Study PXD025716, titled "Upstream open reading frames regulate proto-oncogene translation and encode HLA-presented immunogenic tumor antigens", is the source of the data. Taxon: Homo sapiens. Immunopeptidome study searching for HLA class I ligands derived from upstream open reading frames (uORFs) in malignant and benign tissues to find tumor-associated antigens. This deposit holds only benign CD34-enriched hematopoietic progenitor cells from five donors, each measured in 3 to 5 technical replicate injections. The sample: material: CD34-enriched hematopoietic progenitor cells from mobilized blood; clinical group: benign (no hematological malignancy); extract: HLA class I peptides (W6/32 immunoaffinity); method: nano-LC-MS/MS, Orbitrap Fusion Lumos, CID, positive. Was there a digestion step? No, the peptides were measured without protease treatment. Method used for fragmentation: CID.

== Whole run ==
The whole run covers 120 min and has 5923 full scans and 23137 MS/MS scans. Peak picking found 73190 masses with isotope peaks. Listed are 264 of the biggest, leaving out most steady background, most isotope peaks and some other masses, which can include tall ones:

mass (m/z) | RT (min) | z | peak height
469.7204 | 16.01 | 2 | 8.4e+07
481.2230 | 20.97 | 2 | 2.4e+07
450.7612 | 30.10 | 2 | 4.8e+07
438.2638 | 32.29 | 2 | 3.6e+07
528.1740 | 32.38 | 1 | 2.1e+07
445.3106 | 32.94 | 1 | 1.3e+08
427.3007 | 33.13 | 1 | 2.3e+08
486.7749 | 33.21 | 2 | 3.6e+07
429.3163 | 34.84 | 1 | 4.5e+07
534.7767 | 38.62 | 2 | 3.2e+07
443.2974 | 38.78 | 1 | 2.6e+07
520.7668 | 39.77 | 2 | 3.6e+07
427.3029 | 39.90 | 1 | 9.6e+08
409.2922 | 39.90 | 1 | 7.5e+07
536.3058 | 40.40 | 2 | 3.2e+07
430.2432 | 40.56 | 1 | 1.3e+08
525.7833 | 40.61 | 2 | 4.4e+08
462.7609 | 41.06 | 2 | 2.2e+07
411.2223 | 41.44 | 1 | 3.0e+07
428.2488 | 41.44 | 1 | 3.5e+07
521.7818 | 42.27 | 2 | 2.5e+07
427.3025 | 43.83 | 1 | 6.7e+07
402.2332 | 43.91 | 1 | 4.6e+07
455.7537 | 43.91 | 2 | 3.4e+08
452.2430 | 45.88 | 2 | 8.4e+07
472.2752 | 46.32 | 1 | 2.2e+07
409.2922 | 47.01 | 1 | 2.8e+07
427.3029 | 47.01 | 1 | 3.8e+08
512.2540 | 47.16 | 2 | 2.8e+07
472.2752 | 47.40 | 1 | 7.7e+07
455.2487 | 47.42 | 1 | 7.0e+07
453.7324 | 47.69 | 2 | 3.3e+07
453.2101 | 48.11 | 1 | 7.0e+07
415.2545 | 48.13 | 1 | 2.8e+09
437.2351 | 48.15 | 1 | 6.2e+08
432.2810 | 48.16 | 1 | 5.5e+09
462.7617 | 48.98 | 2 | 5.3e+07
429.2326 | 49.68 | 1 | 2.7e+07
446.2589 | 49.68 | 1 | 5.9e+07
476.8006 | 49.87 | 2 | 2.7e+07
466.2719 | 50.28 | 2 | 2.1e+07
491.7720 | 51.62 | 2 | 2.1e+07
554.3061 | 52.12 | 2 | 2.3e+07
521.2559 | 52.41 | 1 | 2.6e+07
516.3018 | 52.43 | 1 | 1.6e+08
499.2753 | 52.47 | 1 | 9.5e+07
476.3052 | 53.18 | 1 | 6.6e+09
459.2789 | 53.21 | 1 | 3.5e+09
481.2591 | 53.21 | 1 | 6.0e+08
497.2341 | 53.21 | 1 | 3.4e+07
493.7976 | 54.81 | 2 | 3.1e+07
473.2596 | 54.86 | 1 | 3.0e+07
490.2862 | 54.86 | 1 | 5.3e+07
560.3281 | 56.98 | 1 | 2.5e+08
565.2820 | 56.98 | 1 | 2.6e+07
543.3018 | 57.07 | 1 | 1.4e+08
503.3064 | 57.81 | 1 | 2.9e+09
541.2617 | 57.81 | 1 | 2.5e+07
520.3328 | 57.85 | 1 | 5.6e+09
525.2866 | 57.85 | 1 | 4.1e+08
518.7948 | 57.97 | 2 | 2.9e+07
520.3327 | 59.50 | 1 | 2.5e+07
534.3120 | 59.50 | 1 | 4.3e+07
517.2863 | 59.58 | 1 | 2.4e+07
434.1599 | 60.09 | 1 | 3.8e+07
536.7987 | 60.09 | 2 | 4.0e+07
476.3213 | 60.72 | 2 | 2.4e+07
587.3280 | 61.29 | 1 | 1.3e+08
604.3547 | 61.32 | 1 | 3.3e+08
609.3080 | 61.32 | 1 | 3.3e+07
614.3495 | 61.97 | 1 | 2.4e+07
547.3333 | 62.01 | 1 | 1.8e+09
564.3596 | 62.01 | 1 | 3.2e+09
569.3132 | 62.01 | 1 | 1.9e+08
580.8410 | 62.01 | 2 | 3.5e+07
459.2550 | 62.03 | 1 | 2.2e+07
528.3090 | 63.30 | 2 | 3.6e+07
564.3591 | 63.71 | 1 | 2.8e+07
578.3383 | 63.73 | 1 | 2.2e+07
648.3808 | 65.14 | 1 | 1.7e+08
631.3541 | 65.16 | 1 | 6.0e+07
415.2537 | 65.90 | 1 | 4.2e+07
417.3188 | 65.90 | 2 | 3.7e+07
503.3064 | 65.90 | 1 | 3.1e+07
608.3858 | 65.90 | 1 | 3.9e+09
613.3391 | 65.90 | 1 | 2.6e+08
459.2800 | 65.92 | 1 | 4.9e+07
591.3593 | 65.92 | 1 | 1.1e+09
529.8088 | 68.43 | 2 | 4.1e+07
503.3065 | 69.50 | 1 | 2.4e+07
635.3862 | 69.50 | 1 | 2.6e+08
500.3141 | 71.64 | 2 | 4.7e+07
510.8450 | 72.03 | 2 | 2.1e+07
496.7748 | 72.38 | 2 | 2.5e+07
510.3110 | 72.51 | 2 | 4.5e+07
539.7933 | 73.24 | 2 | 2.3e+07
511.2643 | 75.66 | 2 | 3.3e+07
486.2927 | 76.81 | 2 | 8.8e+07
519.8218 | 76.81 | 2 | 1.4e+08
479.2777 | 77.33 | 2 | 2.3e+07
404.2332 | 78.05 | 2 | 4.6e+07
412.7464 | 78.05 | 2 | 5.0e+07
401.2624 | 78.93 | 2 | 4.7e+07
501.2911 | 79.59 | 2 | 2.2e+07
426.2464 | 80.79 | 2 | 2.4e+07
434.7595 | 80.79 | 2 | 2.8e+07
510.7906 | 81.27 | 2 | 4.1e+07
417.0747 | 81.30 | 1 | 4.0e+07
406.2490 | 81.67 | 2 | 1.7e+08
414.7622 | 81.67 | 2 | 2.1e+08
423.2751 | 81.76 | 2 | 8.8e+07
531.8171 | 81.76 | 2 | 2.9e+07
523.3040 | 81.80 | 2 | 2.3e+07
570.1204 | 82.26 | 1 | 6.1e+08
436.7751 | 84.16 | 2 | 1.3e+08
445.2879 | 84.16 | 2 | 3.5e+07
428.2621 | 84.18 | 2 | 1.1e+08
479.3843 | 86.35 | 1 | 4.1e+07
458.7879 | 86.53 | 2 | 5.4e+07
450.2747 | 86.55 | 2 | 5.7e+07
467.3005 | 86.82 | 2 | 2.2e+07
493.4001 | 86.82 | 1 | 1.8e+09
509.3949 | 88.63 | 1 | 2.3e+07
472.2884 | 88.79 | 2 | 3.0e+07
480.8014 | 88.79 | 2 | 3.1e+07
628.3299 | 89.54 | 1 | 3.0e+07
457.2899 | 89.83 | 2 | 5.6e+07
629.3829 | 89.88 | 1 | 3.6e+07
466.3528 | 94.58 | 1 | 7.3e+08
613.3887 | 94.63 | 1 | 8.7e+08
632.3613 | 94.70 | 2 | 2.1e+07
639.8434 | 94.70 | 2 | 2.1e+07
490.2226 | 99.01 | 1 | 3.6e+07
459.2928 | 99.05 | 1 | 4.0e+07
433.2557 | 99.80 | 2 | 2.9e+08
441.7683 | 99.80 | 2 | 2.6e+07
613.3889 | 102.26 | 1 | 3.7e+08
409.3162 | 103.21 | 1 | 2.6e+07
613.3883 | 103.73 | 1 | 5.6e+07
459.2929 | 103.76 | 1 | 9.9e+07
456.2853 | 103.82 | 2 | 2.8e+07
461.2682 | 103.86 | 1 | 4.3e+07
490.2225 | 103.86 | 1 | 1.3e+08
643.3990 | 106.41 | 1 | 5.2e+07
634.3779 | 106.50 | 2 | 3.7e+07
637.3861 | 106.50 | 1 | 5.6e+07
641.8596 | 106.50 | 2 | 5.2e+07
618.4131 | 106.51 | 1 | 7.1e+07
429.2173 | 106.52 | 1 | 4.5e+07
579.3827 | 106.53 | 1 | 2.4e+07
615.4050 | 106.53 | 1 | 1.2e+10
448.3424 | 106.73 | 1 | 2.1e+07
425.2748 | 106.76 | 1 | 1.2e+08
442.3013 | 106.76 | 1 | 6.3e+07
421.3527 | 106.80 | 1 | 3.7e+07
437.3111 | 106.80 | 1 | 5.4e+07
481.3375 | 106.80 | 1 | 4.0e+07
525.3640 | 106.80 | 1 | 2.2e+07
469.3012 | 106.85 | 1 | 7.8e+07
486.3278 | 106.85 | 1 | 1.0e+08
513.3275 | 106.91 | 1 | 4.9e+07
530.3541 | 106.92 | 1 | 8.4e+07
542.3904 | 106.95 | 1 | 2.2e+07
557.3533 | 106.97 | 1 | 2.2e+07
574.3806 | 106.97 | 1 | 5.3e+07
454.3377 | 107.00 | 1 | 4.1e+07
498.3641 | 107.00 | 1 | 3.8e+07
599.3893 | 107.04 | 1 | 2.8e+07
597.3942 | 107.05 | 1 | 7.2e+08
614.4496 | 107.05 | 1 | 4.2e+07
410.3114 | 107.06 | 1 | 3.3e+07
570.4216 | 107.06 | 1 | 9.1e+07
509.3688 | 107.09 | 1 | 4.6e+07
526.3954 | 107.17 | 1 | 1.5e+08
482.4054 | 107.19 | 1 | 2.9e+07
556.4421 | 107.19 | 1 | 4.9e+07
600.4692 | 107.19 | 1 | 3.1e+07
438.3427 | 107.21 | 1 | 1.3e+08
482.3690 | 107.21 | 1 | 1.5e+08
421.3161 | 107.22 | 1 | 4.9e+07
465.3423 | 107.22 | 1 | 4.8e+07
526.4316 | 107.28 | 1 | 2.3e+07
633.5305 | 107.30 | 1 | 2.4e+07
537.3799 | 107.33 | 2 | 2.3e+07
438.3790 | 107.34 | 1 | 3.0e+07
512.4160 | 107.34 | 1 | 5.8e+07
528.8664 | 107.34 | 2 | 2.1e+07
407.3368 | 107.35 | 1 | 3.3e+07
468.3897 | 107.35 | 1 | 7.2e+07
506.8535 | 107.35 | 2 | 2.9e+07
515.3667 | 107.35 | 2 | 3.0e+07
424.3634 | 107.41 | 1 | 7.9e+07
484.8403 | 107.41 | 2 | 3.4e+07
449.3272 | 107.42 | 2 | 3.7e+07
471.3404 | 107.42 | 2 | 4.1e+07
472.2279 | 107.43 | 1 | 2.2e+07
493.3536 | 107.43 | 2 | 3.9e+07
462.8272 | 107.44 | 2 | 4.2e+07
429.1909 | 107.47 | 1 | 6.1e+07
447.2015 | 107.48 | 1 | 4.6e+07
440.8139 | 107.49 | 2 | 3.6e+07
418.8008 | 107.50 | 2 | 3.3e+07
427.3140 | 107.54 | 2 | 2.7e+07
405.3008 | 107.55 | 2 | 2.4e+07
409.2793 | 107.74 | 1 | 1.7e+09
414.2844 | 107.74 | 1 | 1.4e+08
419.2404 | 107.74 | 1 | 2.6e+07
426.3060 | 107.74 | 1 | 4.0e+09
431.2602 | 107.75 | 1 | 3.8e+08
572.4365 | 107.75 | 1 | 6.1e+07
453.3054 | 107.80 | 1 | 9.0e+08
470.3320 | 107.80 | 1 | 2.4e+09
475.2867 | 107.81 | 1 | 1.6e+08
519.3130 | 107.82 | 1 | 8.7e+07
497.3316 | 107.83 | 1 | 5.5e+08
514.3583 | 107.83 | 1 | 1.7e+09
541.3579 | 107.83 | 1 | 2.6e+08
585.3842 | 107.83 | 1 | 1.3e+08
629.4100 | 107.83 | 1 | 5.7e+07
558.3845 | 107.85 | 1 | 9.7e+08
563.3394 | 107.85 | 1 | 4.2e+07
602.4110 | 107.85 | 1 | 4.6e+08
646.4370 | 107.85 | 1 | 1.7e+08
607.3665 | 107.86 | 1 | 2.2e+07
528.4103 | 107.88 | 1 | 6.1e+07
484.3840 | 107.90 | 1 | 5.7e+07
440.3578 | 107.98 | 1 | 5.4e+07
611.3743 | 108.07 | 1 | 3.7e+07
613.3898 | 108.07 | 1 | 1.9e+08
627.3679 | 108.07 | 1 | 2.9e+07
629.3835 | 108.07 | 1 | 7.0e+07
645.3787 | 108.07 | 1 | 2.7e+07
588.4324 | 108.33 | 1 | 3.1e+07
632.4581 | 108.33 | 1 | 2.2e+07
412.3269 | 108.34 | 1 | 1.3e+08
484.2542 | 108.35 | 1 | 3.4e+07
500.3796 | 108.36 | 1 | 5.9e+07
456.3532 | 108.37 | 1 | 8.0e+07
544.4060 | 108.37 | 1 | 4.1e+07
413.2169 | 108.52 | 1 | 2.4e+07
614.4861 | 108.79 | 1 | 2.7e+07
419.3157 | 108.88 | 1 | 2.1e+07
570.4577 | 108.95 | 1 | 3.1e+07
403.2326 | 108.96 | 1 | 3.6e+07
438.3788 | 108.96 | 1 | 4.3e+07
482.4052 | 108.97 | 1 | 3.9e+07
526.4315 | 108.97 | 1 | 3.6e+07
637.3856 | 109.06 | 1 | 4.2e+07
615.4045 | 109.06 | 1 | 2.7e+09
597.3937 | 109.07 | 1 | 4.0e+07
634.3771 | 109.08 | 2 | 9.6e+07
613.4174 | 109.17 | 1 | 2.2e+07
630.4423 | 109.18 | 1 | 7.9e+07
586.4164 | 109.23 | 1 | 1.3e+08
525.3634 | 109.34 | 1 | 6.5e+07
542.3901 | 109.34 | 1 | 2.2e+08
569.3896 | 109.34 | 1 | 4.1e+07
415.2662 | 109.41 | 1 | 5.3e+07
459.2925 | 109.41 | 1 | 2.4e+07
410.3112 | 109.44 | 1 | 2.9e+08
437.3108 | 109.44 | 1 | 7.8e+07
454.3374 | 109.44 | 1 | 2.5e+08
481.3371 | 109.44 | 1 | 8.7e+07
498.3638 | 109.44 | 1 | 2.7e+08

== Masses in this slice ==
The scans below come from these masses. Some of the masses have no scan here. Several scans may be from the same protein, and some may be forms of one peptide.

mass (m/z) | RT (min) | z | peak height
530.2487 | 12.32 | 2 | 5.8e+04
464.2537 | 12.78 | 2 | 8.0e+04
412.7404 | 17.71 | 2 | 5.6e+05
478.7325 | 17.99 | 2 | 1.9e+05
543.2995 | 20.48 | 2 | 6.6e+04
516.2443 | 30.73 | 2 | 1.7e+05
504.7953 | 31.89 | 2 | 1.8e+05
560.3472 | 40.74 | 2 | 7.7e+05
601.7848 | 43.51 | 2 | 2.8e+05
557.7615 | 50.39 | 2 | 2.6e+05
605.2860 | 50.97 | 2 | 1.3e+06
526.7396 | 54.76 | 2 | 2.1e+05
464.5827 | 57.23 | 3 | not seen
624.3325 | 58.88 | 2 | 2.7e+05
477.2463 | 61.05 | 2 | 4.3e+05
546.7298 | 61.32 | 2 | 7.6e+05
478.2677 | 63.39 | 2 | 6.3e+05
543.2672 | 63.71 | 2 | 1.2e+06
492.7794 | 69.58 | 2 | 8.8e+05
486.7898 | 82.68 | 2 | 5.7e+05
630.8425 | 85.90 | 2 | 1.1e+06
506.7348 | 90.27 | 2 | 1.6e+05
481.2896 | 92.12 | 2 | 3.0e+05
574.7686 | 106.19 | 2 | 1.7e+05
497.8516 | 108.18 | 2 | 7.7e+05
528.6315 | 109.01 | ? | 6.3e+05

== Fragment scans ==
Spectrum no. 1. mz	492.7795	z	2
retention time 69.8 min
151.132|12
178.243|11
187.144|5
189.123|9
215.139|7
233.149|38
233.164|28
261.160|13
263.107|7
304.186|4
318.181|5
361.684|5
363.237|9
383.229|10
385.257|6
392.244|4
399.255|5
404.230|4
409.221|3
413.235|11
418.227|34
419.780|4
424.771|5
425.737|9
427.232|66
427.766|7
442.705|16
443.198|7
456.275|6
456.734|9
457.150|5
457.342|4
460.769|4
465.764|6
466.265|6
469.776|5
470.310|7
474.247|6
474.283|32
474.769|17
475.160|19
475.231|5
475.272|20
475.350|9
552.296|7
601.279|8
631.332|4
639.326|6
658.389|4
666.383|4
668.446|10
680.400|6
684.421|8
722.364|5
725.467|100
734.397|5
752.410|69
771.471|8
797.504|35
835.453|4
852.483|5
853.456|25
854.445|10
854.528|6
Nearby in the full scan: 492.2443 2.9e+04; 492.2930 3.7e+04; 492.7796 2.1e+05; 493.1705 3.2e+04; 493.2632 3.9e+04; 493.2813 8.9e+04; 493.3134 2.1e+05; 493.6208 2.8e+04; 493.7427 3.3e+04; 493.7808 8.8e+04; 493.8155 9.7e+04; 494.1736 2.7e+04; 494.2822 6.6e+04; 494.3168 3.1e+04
Candidate: GHFPLSITL
ID confidence: near certain, 99%
Protein: Probable ATP-dependent RNA helicase DDX60 (DDX60, Q8IY21)
Peak assignments:
- b7, 752.410
- b8²⁺, 427.232
- y2, 233.149
- b8-H2O²⁺, 418.227
- b8, 853.456
- y2-H2O, 215.139
- b5, 552.296
- b6, 639.326
- b7-H2O, 734.397
- b8-H2O, 835.453
Apparently also in the isolation window: FLGPRIIGL, charge 2, m/z 493.31; its peaks: y2 189.123, b2 261.160, b3 318.181, y6 668.446, b6 684.421, y7 725.467, b7 797.504, b8 854.528

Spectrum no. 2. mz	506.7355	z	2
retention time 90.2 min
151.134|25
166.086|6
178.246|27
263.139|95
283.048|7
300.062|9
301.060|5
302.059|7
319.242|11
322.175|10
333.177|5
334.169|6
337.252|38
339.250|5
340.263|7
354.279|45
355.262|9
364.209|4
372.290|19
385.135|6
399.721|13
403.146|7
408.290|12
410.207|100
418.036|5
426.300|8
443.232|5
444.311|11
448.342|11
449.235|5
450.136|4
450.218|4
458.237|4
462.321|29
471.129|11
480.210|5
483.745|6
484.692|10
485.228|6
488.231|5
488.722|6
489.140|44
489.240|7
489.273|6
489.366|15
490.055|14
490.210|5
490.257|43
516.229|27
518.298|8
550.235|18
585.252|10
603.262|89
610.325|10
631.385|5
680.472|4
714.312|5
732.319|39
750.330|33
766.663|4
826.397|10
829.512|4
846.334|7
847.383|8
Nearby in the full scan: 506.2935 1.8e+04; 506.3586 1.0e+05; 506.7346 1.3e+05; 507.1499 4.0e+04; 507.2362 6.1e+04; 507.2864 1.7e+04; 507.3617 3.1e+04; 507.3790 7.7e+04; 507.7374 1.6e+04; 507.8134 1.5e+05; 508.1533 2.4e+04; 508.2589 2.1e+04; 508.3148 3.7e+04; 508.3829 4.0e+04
Candidate: DASELSFPF
ID confidence: near certain, 99%
Protein: Lamina-associated polypeptide 2, isoform alpha (TMPO, P42166)
Peak assignments:
- y3, 410.207
- y2, 263.139
- b6, 603.262
- b7-H2O, 732.319
- b7, 750.330
- b5, 516.229
- b6-H2O, 585.252
- y7, 826.397
- y5, 610.325
- b8, 847.383
- b4, 403.146
- b4-H2O, 385.135
- y1, 166.086

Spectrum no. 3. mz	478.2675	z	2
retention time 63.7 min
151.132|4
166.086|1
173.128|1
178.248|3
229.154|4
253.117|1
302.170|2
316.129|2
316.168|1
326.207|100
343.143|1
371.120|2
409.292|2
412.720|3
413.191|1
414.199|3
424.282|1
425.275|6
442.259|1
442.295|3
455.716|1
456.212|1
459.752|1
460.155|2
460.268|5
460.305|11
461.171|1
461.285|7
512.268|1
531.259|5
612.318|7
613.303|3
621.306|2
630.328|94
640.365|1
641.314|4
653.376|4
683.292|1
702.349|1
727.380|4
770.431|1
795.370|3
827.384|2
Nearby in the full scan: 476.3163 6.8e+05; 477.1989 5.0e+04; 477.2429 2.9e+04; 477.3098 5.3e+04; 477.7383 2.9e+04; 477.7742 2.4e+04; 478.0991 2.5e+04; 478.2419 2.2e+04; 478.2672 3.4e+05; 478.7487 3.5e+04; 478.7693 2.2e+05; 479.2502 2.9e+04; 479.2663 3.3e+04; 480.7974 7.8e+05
Candidate: CVLNTVPPI
ID confidence: near certain, 99%
Protein: Calmodulin-binding transcription activator 1 (CAMTA1, Q9Y6Y1)
Peak assignments:
- y3, 326.207
- b6, 630.328
- b6-H2O, 612.318
- y4, 425.275
- b5, 531.259
- b7, 727.380
- y2, 229.154
- b6-NH3, 613.303
- y6, 640.365
- b3, 316.168

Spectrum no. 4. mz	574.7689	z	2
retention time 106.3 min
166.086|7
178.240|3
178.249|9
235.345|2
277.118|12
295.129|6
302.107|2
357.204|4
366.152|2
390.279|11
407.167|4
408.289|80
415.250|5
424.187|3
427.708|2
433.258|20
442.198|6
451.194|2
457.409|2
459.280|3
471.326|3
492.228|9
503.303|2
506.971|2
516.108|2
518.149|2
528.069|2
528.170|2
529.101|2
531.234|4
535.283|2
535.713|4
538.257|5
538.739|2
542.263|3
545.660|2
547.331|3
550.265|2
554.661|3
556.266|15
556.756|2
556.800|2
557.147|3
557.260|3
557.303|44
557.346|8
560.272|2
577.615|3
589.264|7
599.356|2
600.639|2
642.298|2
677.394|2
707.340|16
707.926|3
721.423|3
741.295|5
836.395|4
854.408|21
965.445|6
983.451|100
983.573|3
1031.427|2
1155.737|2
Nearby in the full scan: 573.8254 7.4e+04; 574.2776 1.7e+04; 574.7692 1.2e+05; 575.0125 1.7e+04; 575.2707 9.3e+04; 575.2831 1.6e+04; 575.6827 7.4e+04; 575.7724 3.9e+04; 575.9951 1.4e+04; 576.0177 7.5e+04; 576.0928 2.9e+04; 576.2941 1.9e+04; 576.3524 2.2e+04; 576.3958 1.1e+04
Candidate: TPVDFFFEF
ID confidence: near certain, 99%
Protein: Fascin (FSCN1, Q16658)
Peak assignments:
- b8, 983.451
- b7, 854.408
- b6, 707.340
- y2-H2O, 277.118
- y4, 589.264
- y1, 166.086
- y3, 442.198
- y2, 295.129
- b8-H2O, 965.445
- b7-H2O, 836.395
- b5-H2O, 542.263
- y3-H2O, 424.187
- b5, 560.272

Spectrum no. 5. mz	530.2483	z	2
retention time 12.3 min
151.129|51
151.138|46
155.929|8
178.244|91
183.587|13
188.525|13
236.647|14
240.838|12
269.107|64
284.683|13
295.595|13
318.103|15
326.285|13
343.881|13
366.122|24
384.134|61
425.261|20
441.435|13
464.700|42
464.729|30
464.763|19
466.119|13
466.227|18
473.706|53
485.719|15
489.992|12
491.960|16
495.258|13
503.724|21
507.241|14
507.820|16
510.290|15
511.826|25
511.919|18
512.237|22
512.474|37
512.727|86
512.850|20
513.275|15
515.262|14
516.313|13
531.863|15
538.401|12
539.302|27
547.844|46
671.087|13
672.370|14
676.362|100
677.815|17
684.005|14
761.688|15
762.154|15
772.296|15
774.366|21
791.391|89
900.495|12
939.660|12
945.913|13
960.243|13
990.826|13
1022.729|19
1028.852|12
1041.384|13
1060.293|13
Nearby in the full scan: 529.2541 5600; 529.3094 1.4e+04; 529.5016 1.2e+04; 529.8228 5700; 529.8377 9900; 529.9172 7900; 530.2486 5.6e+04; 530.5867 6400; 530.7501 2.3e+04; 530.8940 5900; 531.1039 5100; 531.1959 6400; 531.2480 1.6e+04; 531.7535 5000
Candidate: MHDHNHRL
ID confidence: near certain, 99%
Protein: Zinc transporter ZIP10 (SLC39A10, Q9ULF5)
Peak assignments:
- y5, 676.362
- y6, 791.391
- b2, 269.107
- b3, 384.134
- b7²⁺, 464.700
- y7²⁺, 464.729
- y4, 539.302
- b3-H2O, 366.122
- y6-NH3, 774.366
- y3, 425.261
- b6, 772.296

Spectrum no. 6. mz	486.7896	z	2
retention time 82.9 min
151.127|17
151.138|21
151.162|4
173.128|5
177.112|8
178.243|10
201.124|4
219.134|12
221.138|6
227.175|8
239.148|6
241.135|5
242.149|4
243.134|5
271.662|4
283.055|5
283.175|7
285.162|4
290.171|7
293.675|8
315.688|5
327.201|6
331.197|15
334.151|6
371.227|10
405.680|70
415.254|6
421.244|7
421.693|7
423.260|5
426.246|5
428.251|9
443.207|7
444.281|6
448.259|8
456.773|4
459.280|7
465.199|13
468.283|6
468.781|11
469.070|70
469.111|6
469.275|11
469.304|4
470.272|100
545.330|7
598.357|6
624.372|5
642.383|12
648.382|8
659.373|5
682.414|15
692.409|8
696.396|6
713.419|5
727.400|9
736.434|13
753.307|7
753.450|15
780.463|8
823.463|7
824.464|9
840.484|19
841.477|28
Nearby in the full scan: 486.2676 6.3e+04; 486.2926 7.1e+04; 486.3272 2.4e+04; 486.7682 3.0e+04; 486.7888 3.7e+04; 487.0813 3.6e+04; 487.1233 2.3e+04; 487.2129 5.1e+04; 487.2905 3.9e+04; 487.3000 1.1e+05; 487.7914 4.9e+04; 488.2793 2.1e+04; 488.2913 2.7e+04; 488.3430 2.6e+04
Candidate: SLLNTLAQI
ID confidence: near certain, 99%
Protein: RNA polymerase II-associated protein 1 (RPAP1, Q9BWH6)
Peak assignments:
- b8, 841.477
- y3, 331.197
- b6, 642.383
- b4, 428.251
- y5, 545.330
- b8-H2O, 823.463
- b7-NH3, 696.396
- y4, 444.281
- y2-NH3, 243.134
- b6-H2O, 624.372
- y6, 659.373
- b7, 713.419
- a2, 173.128
- b2, 201.124
- y2-H2O, 242.149

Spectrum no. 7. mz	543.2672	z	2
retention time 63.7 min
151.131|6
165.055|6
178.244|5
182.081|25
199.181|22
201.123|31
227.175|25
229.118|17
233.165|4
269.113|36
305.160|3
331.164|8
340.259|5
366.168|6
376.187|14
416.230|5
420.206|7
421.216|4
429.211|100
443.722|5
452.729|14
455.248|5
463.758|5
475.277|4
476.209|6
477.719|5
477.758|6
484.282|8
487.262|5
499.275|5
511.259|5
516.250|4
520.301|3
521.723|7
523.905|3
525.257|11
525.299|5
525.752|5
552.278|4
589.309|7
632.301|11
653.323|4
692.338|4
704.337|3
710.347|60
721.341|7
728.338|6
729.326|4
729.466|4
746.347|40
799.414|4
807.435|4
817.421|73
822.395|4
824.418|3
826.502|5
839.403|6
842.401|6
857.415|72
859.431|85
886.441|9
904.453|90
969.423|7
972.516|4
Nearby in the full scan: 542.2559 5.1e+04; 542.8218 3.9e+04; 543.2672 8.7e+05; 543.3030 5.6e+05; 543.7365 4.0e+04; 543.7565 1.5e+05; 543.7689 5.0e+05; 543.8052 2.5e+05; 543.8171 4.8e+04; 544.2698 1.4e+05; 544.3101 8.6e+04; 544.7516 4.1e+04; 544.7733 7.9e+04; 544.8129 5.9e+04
Candidate: DLFGRDLSY
ID confidence: near certain, 99%
Protein: Heterogeneous nuclear ribonucleoprotein F (HNRNPF, P52597)
Peak assignments:
- y7²⁺, 429.211
- b8, 904.453
- b7, 817.421
- y7, 857.415
- y6, 710.347
- y2, 269.113
- a2, 201.123
- y1, 182.081
- b2, 229.118
- b8²⁺, 452.729
- b3, 376.187
- b8-H2O, 886.441
- b5, 589.309
- y7-H2O²⁺, 420.206
- y7-H2O, 839.403
- b8-H2O²⁺, 443.722
- y5, 653.323
- y6-H2O, 692.338
- b7-H2O, 799.414
- b6, 704.337

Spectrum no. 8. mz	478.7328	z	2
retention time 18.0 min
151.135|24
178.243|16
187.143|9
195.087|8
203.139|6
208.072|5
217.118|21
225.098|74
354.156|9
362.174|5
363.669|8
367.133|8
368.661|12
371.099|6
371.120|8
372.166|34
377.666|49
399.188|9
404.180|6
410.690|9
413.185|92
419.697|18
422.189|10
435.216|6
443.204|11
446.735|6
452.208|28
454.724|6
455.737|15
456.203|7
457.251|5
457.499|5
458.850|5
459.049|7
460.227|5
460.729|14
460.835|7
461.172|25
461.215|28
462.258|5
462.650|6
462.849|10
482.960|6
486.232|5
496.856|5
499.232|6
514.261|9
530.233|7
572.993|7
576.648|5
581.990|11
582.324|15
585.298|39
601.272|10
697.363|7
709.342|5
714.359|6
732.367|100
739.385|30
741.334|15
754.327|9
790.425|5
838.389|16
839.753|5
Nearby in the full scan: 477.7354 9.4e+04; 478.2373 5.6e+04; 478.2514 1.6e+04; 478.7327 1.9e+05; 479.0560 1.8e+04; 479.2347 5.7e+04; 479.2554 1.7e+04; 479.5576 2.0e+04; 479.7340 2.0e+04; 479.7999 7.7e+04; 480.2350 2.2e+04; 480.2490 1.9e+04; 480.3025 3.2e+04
Candidate: SHFASSHAL
ID confidence: near certain, 99%
Protein: DNA-dependent protein kinase catalytic subunit (PRKDC, P78527)
Peak assignments:
- y7, 732.367
- b8²⁺, 413.185
- b2, 225.098
- b7²⁺, 377.666
- y6, 585.298
- b3, 372.166
- b7-H2O²⁺, 368.661
- b4, 443.204
- b3-H2O, 354.156
- y5, 514.261
- b7, 754.327
- b5, 530.233
- y8²⁺, 435.216
- y2, 203.139
- y7-H2O, 714.359
- b8-H2O²⁺, 404.180

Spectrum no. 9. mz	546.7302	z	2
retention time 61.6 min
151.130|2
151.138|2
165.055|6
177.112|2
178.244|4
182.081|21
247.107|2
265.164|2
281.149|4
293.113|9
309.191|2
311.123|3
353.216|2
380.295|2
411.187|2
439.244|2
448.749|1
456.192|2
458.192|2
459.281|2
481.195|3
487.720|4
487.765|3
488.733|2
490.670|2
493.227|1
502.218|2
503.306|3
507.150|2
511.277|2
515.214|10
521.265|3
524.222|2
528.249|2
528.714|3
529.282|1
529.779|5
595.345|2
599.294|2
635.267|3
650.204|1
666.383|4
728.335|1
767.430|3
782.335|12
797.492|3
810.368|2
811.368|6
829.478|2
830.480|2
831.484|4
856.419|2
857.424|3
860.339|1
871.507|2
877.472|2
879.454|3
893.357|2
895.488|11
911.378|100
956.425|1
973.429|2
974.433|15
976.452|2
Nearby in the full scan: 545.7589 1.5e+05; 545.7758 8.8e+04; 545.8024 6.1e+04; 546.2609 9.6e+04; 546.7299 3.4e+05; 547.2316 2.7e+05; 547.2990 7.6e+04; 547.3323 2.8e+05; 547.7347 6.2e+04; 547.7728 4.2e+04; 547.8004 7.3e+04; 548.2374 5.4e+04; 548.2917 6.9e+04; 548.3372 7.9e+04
Candidate: FPSESSFEY
ID confidence: very likely, 90%
Protein: TLR adapter interacting with SLC15A4 on the lysosome (TASL, Q9HAI6)
Peak assignments:
- b8, 911.378
- y1, 182.081
- b7, 782.335
- y2-H2O, 293.113
- b6, 635.267
- y2, 311.123
- y3, 458.192

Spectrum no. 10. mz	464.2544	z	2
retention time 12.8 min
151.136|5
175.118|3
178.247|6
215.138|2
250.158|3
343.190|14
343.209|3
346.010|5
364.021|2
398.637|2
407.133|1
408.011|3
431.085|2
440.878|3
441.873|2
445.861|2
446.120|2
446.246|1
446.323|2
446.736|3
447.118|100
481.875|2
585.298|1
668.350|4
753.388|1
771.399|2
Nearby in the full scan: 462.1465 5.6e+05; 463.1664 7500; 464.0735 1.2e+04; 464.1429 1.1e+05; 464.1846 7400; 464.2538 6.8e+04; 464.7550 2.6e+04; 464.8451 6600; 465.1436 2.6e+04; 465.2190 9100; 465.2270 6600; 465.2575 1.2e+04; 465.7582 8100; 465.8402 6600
Candidate: no reliable match

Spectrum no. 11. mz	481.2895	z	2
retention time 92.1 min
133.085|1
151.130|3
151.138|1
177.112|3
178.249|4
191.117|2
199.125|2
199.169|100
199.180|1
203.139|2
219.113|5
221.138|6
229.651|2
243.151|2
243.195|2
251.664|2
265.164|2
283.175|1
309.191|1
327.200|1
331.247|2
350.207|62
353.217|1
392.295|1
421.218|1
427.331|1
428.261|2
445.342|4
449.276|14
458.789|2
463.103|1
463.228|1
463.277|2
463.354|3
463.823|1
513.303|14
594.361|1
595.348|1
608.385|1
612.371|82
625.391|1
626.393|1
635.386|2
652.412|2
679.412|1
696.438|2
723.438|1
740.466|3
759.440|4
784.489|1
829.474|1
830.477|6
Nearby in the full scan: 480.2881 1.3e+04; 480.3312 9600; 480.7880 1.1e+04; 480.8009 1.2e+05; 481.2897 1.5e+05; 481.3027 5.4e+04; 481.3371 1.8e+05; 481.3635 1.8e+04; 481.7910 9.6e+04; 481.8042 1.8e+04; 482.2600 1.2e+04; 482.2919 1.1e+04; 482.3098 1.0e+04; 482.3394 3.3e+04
Candidate: ALTNLVFAL
ID confidence: near certain, 98%
Protein: Phosphoribosylformylglycinamidine synthase (PFAS, O15067)
Peak assignments:
- b6, 612.371
- y3, 350.207
- b5, 513.303
- y4, 449.276
- b8, 830.477
- int. FA, 219.113
- b7, 759.440
- y2, 203.139
- int. FA-CO, 191.117
- b6-NH3, 595.348
- b6-H2O, 594.361
- int. NLV, 327.200

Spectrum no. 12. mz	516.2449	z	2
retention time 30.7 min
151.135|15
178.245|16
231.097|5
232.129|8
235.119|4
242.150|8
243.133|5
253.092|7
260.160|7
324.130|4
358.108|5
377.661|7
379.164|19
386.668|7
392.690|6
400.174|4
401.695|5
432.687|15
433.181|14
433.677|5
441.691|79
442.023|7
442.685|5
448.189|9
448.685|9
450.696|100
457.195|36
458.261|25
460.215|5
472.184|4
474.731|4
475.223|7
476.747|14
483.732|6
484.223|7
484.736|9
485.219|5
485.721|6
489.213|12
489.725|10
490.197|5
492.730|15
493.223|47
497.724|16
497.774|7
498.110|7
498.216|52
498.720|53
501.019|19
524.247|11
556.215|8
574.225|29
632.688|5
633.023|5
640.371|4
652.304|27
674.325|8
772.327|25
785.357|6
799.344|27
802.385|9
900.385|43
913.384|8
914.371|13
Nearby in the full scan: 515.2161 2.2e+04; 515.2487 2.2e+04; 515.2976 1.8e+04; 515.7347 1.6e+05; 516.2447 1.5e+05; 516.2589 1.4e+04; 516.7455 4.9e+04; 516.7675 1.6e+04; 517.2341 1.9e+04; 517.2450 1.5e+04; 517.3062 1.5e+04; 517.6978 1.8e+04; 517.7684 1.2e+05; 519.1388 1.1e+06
Candidate: FHDSSPTQI
ID confidence: toss-up, 50%
Protein: TLR adapter interacting with SLC15A4 on the lysosome (TASL, Q9HAI6), if the peptide is right
Peak assignments:
- b8²⁺, 450.696
- b8-H2O²⁺, 441.691
- b8, 900.385
- b5, 574.225
- y4, 458.261
- b7, 772.327
- y2-H2O, 242.150
- b5-H2O, 556.215
- b7²⁺, 386.668
- b7-H2O²⁺, 377.661
- y2, 260.160
- y2-NH3, 243.133
Apparently also in the isolation window: DHASIQM(ox)NV, charge 2, m/z 515.73; its peaks: y2 232.129, b2 253.092, b3 324.130, y3 379.164, b5 524.247, b6 652.304, b7 799.344, b8 913.384

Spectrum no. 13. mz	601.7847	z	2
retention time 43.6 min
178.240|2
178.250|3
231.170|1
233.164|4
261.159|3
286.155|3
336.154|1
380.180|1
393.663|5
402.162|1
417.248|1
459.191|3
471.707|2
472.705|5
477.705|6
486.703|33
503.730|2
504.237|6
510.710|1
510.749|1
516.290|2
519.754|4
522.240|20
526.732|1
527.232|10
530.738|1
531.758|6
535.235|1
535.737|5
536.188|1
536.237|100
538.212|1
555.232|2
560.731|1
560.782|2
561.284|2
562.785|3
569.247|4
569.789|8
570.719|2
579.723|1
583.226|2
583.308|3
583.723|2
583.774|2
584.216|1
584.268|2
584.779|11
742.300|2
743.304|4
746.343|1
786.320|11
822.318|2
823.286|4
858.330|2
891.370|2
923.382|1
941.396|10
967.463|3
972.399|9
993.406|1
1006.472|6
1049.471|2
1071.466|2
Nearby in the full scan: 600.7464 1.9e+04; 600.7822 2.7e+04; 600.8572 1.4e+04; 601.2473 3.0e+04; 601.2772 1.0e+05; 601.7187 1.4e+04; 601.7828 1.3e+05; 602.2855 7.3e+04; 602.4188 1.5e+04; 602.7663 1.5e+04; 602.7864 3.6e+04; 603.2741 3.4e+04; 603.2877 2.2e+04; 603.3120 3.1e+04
Candidate: HRTEM(ox)DWVL
ID confidence: near certain, 98%
Protein: Heterogeneous nuclear ribonucleoprotein F (HNRNPF, P52597)
Peak assignments:
- b8²⁺, 536.237
- b7²⁺, 486.703
- b6, 786.320
- b8-H2O²⁺, 527.232
- b7, 972.399
- prec-CH4SO²⁺, 569.789
- b6²⁺, 393.663
- int. WV, 286.155
- b8, 1071.466
- y3, 417.248
- y2, 231.170

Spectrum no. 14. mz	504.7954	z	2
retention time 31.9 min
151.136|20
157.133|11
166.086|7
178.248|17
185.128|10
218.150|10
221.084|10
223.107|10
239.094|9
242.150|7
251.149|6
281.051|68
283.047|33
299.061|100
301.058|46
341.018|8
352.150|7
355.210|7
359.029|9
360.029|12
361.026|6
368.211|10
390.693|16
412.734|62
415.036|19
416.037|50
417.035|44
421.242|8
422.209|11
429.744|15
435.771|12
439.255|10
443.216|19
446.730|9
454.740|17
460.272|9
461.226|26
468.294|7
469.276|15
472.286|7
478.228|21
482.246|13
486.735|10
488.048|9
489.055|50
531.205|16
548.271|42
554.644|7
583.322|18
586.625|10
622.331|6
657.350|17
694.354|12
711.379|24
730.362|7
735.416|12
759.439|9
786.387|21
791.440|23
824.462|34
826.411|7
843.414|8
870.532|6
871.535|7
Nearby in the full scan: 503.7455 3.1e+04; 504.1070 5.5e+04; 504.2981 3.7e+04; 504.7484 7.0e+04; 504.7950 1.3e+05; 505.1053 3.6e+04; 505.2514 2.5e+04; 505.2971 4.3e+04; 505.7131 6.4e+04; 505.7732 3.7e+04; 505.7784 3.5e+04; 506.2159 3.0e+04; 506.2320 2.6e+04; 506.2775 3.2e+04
Candidate: ALLQDLHKA
ID confidence: near certain, 99%
Protein: Cilia- and flagella-associated protein 119 (CFAP119, A1A4V9)
Peak assignments:
- y7²⁺, 412.734
- y7, 824.462
- y6, 711.379
- b7, 791.440
- y5, 583.322
- y8²⁺, 469.276
- y6-NH3, 694.354
- a2, 157.133
- y2, 218.150
- b2, 185.128
- b8²⁺, 460.272
- y4, 468.294
- y3, 355.210

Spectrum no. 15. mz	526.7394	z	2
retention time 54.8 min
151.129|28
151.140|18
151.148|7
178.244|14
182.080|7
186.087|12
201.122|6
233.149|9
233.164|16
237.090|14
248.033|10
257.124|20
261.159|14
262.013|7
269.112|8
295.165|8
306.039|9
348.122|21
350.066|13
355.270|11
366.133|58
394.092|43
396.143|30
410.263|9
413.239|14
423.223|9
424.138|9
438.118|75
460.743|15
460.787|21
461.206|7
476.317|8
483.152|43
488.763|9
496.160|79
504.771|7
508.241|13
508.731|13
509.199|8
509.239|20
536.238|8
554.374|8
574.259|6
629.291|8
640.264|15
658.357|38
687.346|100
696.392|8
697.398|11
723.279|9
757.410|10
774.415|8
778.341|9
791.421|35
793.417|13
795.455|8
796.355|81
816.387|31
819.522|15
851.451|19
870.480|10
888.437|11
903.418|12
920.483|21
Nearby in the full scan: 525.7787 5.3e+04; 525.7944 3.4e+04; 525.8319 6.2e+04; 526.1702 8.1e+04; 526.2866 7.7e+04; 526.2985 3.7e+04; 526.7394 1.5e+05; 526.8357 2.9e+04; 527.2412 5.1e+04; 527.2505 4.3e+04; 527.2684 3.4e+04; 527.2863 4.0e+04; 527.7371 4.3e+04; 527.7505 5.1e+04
Candidate: NAAPYGIESM
ID confidence: near certain, 99%
Protein: Tyrosine-protein phosphatase non-receptor type 1 (PTPN1, P18031)
Peak assignments:
- b7, 687.346
- y7, 796.355
- y3, 366.133
- b8, 816.387
- y3-H2O, 348.122
- b3, 257.124
- y2, 237.090
- b2, 186.087
- b9, 903.418
- y7-H2O, 778.341
- y5, 536.238
- y4-H2O, 461.206
- b6, 574.259

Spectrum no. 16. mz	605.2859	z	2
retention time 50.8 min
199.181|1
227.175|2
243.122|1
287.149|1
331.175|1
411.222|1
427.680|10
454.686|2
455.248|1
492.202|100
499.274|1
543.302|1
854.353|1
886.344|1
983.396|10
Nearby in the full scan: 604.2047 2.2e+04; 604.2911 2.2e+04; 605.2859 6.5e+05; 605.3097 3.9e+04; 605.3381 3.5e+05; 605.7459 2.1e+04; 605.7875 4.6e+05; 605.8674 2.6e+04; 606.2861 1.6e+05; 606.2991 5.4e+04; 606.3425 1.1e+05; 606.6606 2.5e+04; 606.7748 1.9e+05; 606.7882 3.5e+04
Candidate: none found

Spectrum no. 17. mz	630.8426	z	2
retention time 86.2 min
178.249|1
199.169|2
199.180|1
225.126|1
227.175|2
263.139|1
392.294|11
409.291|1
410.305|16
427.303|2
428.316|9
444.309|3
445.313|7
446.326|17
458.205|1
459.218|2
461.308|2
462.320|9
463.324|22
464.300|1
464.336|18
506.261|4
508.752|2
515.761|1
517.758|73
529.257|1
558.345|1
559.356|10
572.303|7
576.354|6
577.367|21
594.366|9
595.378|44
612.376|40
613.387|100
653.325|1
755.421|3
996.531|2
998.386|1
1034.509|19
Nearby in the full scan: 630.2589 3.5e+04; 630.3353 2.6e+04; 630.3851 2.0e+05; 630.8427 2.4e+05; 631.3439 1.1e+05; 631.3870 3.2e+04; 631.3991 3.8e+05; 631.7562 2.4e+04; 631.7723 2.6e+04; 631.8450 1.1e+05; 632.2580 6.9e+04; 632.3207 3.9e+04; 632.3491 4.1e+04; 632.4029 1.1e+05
Candidate: LLPFHFPGSFV
ID confidence: near certain, 99%
Protein: Protein THEMIS2 (THEMIS2, Q5TEJ8)
Peak assignments:
- y9²⁺, 517.758
- y9, 1034.509
- b10²⁺, 572.303
- y5, 506.261
- b6, 755.421
- b2, 227.175
- b9, 996.531
- y9-H2O²⁺, 508.752
- y6, 653.325
- a2, 199.180
- int. PFHF, 529.257

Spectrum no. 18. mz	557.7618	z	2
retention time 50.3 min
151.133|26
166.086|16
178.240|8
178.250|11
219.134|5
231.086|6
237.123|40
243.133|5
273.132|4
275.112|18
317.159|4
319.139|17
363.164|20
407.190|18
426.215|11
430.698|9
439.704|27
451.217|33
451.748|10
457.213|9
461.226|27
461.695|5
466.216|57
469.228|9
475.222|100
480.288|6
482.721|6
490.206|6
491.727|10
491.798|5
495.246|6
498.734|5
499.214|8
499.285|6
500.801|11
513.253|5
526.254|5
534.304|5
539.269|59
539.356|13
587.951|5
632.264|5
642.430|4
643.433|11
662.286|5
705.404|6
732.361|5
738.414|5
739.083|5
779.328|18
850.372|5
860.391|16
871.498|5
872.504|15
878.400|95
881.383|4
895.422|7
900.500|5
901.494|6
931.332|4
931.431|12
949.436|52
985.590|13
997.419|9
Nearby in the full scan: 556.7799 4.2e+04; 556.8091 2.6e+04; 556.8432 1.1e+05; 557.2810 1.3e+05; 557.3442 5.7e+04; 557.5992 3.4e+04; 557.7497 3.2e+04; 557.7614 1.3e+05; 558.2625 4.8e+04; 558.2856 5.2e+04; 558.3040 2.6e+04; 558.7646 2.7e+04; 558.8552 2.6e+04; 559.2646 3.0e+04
Candidate: ERDSGSFVAF
ID confidence: very likely, 90%
Protein: Lamina-associated polypeptide 2, isoform alpha (TMPO, P42166)
Peak assignments:
- b9²⁺, 475.222
- b8, 878.400
- b9-H2O²⁺, 466.216
- b9, 949.436
- y2, 237.123
- b8²⁺, 439.704
- b7, 779.328
- b8-H2O, 860.391
- y1, 166.086
- b9-H2O, 931.431
- b8-H2O²⁺, 430.698
- b6, 632.264

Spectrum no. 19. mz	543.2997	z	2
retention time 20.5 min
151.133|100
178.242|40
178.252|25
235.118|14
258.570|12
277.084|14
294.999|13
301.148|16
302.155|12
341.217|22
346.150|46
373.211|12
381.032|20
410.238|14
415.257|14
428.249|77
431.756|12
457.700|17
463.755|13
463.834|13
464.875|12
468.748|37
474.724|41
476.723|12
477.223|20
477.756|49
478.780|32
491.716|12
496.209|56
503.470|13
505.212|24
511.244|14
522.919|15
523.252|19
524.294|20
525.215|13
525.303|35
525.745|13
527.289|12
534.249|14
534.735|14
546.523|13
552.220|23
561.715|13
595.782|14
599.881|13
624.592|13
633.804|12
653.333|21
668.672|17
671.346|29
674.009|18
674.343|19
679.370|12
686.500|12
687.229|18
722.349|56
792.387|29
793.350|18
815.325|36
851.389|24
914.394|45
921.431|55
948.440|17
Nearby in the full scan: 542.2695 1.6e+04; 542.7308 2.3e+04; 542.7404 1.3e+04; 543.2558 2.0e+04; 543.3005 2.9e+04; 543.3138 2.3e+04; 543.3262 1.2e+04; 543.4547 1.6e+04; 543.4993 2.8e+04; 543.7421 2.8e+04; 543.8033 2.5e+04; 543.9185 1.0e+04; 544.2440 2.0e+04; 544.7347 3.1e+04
Candidate: unidentified
Seems to contain ions of: TAVKNDYEM(ox), charge 2, m/z 543.74; its peaks: y5 687.229, b7 792.387, y6 815.325, y7 914.394, b8 921.431

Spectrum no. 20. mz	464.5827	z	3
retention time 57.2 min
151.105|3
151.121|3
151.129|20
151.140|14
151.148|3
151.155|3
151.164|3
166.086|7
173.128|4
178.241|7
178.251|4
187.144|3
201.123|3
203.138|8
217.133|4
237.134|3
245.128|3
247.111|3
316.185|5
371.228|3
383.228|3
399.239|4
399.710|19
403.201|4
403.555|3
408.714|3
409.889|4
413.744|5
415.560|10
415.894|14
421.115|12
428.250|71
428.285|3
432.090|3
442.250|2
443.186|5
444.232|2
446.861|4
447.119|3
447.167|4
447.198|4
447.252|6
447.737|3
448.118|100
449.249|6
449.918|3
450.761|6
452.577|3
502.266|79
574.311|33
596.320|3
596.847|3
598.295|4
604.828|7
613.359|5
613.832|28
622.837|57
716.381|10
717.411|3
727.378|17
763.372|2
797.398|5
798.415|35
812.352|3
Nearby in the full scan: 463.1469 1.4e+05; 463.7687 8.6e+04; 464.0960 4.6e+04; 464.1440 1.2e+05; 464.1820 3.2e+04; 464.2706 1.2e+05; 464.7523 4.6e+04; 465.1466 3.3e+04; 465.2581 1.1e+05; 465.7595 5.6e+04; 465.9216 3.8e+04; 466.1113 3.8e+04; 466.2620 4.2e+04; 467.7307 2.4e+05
Candidate: none found

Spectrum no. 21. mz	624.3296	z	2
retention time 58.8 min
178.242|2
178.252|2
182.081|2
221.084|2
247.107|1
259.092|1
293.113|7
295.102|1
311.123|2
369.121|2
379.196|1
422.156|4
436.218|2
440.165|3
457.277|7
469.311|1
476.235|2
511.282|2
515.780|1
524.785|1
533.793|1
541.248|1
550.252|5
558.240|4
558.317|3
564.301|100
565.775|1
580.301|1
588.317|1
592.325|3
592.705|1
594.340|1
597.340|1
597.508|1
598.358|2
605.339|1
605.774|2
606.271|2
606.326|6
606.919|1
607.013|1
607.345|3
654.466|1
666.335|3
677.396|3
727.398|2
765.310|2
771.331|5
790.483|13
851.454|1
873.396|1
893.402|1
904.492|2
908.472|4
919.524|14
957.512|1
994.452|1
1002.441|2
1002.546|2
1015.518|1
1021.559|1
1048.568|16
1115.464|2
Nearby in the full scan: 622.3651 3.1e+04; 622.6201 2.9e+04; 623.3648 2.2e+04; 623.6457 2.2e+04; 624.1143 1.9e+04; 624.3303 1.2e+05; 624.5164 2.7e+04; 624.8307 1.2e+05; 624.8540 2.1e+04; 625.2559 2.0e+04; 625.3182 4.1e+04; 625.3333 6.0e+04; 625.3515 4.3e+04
Candidate: EPLGGKLLEEY
ID confidence: near certain, 99%
Protein: Deaminated glutathione amidase (NIT1, Q86X76)
Peak assignments:
- b10-H2O, 1048.568
- b9-H2O, 919.524
- b8-H2O, 790.483
- y2-H2O, 293.113
- y8, 908.472
- y3-H2O, 422.156
- b7-H2O, 677.396
- y3, 440.165
- y5, 666.335
- y1, 182.081
- y2, 311.123
- y9²⁺, 511.282
- b5-H2O, 436.218
- y7, 851.454
- b10-H2O²⁺, 524.785
- b10²⁺, 533.793
- y9, 1021.559
- b4-H2O, 379.196
Apparently also in the isolation window: FPEEFDKTSF, charge 2, m/z 623.78; its peaks: b6 765.310, y7 873.396, b7 893.402, b8 994.452, y8 1002.441

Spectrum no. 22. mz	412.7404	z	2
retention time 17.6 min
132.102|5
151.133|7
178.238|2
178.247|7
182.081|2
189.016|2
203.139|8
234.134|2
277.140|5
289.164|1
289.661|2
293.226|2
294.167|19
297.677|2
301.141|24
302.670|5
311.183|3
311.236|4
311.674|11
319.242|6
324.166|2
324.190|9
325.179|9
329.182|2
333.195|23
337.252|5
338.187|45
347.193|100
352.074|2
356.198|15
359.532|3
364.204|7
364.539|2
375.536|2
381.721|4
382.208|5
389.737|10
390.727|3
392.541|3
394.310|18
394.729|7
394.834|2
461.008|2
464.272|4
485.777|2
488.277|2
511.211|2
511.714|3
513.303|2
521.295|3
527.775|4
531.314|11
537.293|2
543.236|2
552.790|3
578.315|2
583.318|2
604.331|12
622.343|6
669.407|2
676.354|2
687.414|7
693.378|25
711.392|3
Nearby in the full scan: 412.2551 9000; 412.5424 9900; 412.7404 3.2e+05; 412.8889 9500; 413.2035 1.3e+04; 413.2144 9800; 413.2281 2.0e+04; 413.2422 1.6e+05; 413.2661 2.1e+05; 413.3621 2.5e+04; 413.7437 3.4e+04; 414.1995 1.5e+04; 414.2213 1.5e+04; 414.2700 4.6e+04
Candidate: HRLGGTAL
ID confidence: very likely, 85%
Not ruled out: HRAKEAL - long shot, 15%
More than one peptide fits the precursor and some of the fragments.
Protein: Phosphoribosylformylglycinamidine synthase (PFAS, O15067)
Peak assignments, taking the likeliest candidate:
- b7²⁺, 347.193
- b7-H2O²⁺, 338.187
- b7, 693.378
- b2, 294.167
- b6-H2O, 604.331
- b6²⁺, 311.674
- y6, 531.314
- y2, 203.139
- y7, 687.414
- b6, 622.343
- y1, 132.102
- b6-H2O²⁺, 302.670
- b2-NH3, 277.140
- b4, 464.272
- b5, 521.295
- int. LGGT, 329.182
- y6-H2O, 513.303
- y7-H2O, 669.407
- b7-NH3, 676.354

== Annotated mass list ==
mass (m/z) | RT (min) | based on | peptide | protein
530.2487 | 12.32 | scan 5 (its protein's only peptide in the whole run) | MHDHNHRL | SLC39A10 (rests on one peptide)
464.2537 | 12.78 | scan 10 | unknown | -
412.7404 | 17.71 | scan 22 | HRLGGTAL | PFAS
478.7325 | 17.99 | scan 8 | SHFASSHAL | PRKDC
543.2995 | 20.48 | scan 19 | unknown | -
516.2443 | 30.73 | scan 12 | FHDSSPTQI (uncertain) | TASL, if the peptide is right
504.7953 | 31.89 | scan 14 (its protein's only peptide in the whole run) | ALLQDLHKA | CFAP119 (rests on one peptide)
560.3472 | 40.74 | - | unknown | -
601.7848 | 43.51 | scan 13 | HRTEM(ox)DWVL | HNRNPF
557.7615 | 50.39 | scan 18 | ERDSGSFVAF | TMPO
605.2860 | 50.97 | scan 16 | unknown | -
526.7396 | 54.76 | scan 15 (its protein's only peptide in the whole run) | NAAPYGIESM | PTPN1 (rests on one peptide)
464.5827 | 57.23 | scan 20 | unknown | -
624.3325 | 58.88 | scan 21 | EPLGGKLLEEY | NIT1
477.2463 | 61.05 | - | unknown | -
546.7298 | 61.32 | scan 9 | FPSESSFEY | TASL
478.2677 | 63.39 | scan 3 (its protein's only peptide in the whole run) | CVLNTVPPI | CAMTA1 (rests on one peptide)
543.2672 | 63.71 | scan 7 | DLFGRDLSY | HNRNPF
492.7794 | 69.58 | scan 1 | GHFPLSITL | DDX60
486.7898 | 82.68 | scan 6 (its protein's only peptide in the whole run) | SLLNTLAQI | RPAP1 (rests on one peptide)
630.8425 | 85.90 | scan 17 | LLPFHFPGSFV | THEMIS2
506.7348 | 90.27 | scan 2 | DASELSFPF | TMPO
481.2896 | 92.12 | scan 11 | ALTNLVFAL | PFAS
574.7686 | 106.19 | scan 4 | TPVDFFFEF | FSCN1
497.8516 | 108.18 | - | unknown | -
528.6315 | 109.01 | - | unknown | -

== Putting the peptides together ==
- Scans 2 and 18: 2 peptides of Lamina-associated polypeptide 2, isoform alpha (TMPO, P42166). These scans cover residues 439-448 and 486-494 of its 694 residues.
- Scans 7 and 13: 2 peptides of Heterogeneous nuclear ribonucleoprotein F (HNRNPF, P52597). These scans cover residues 89-97 and 258-266 of its 415 residues.
- Scans 11 and 22: 2 peptides of Phosphoribosylformylglycinamidine synthase (PFAS, O15067). These scans cover residues 747-755 and 861-868 of its 1338 residues.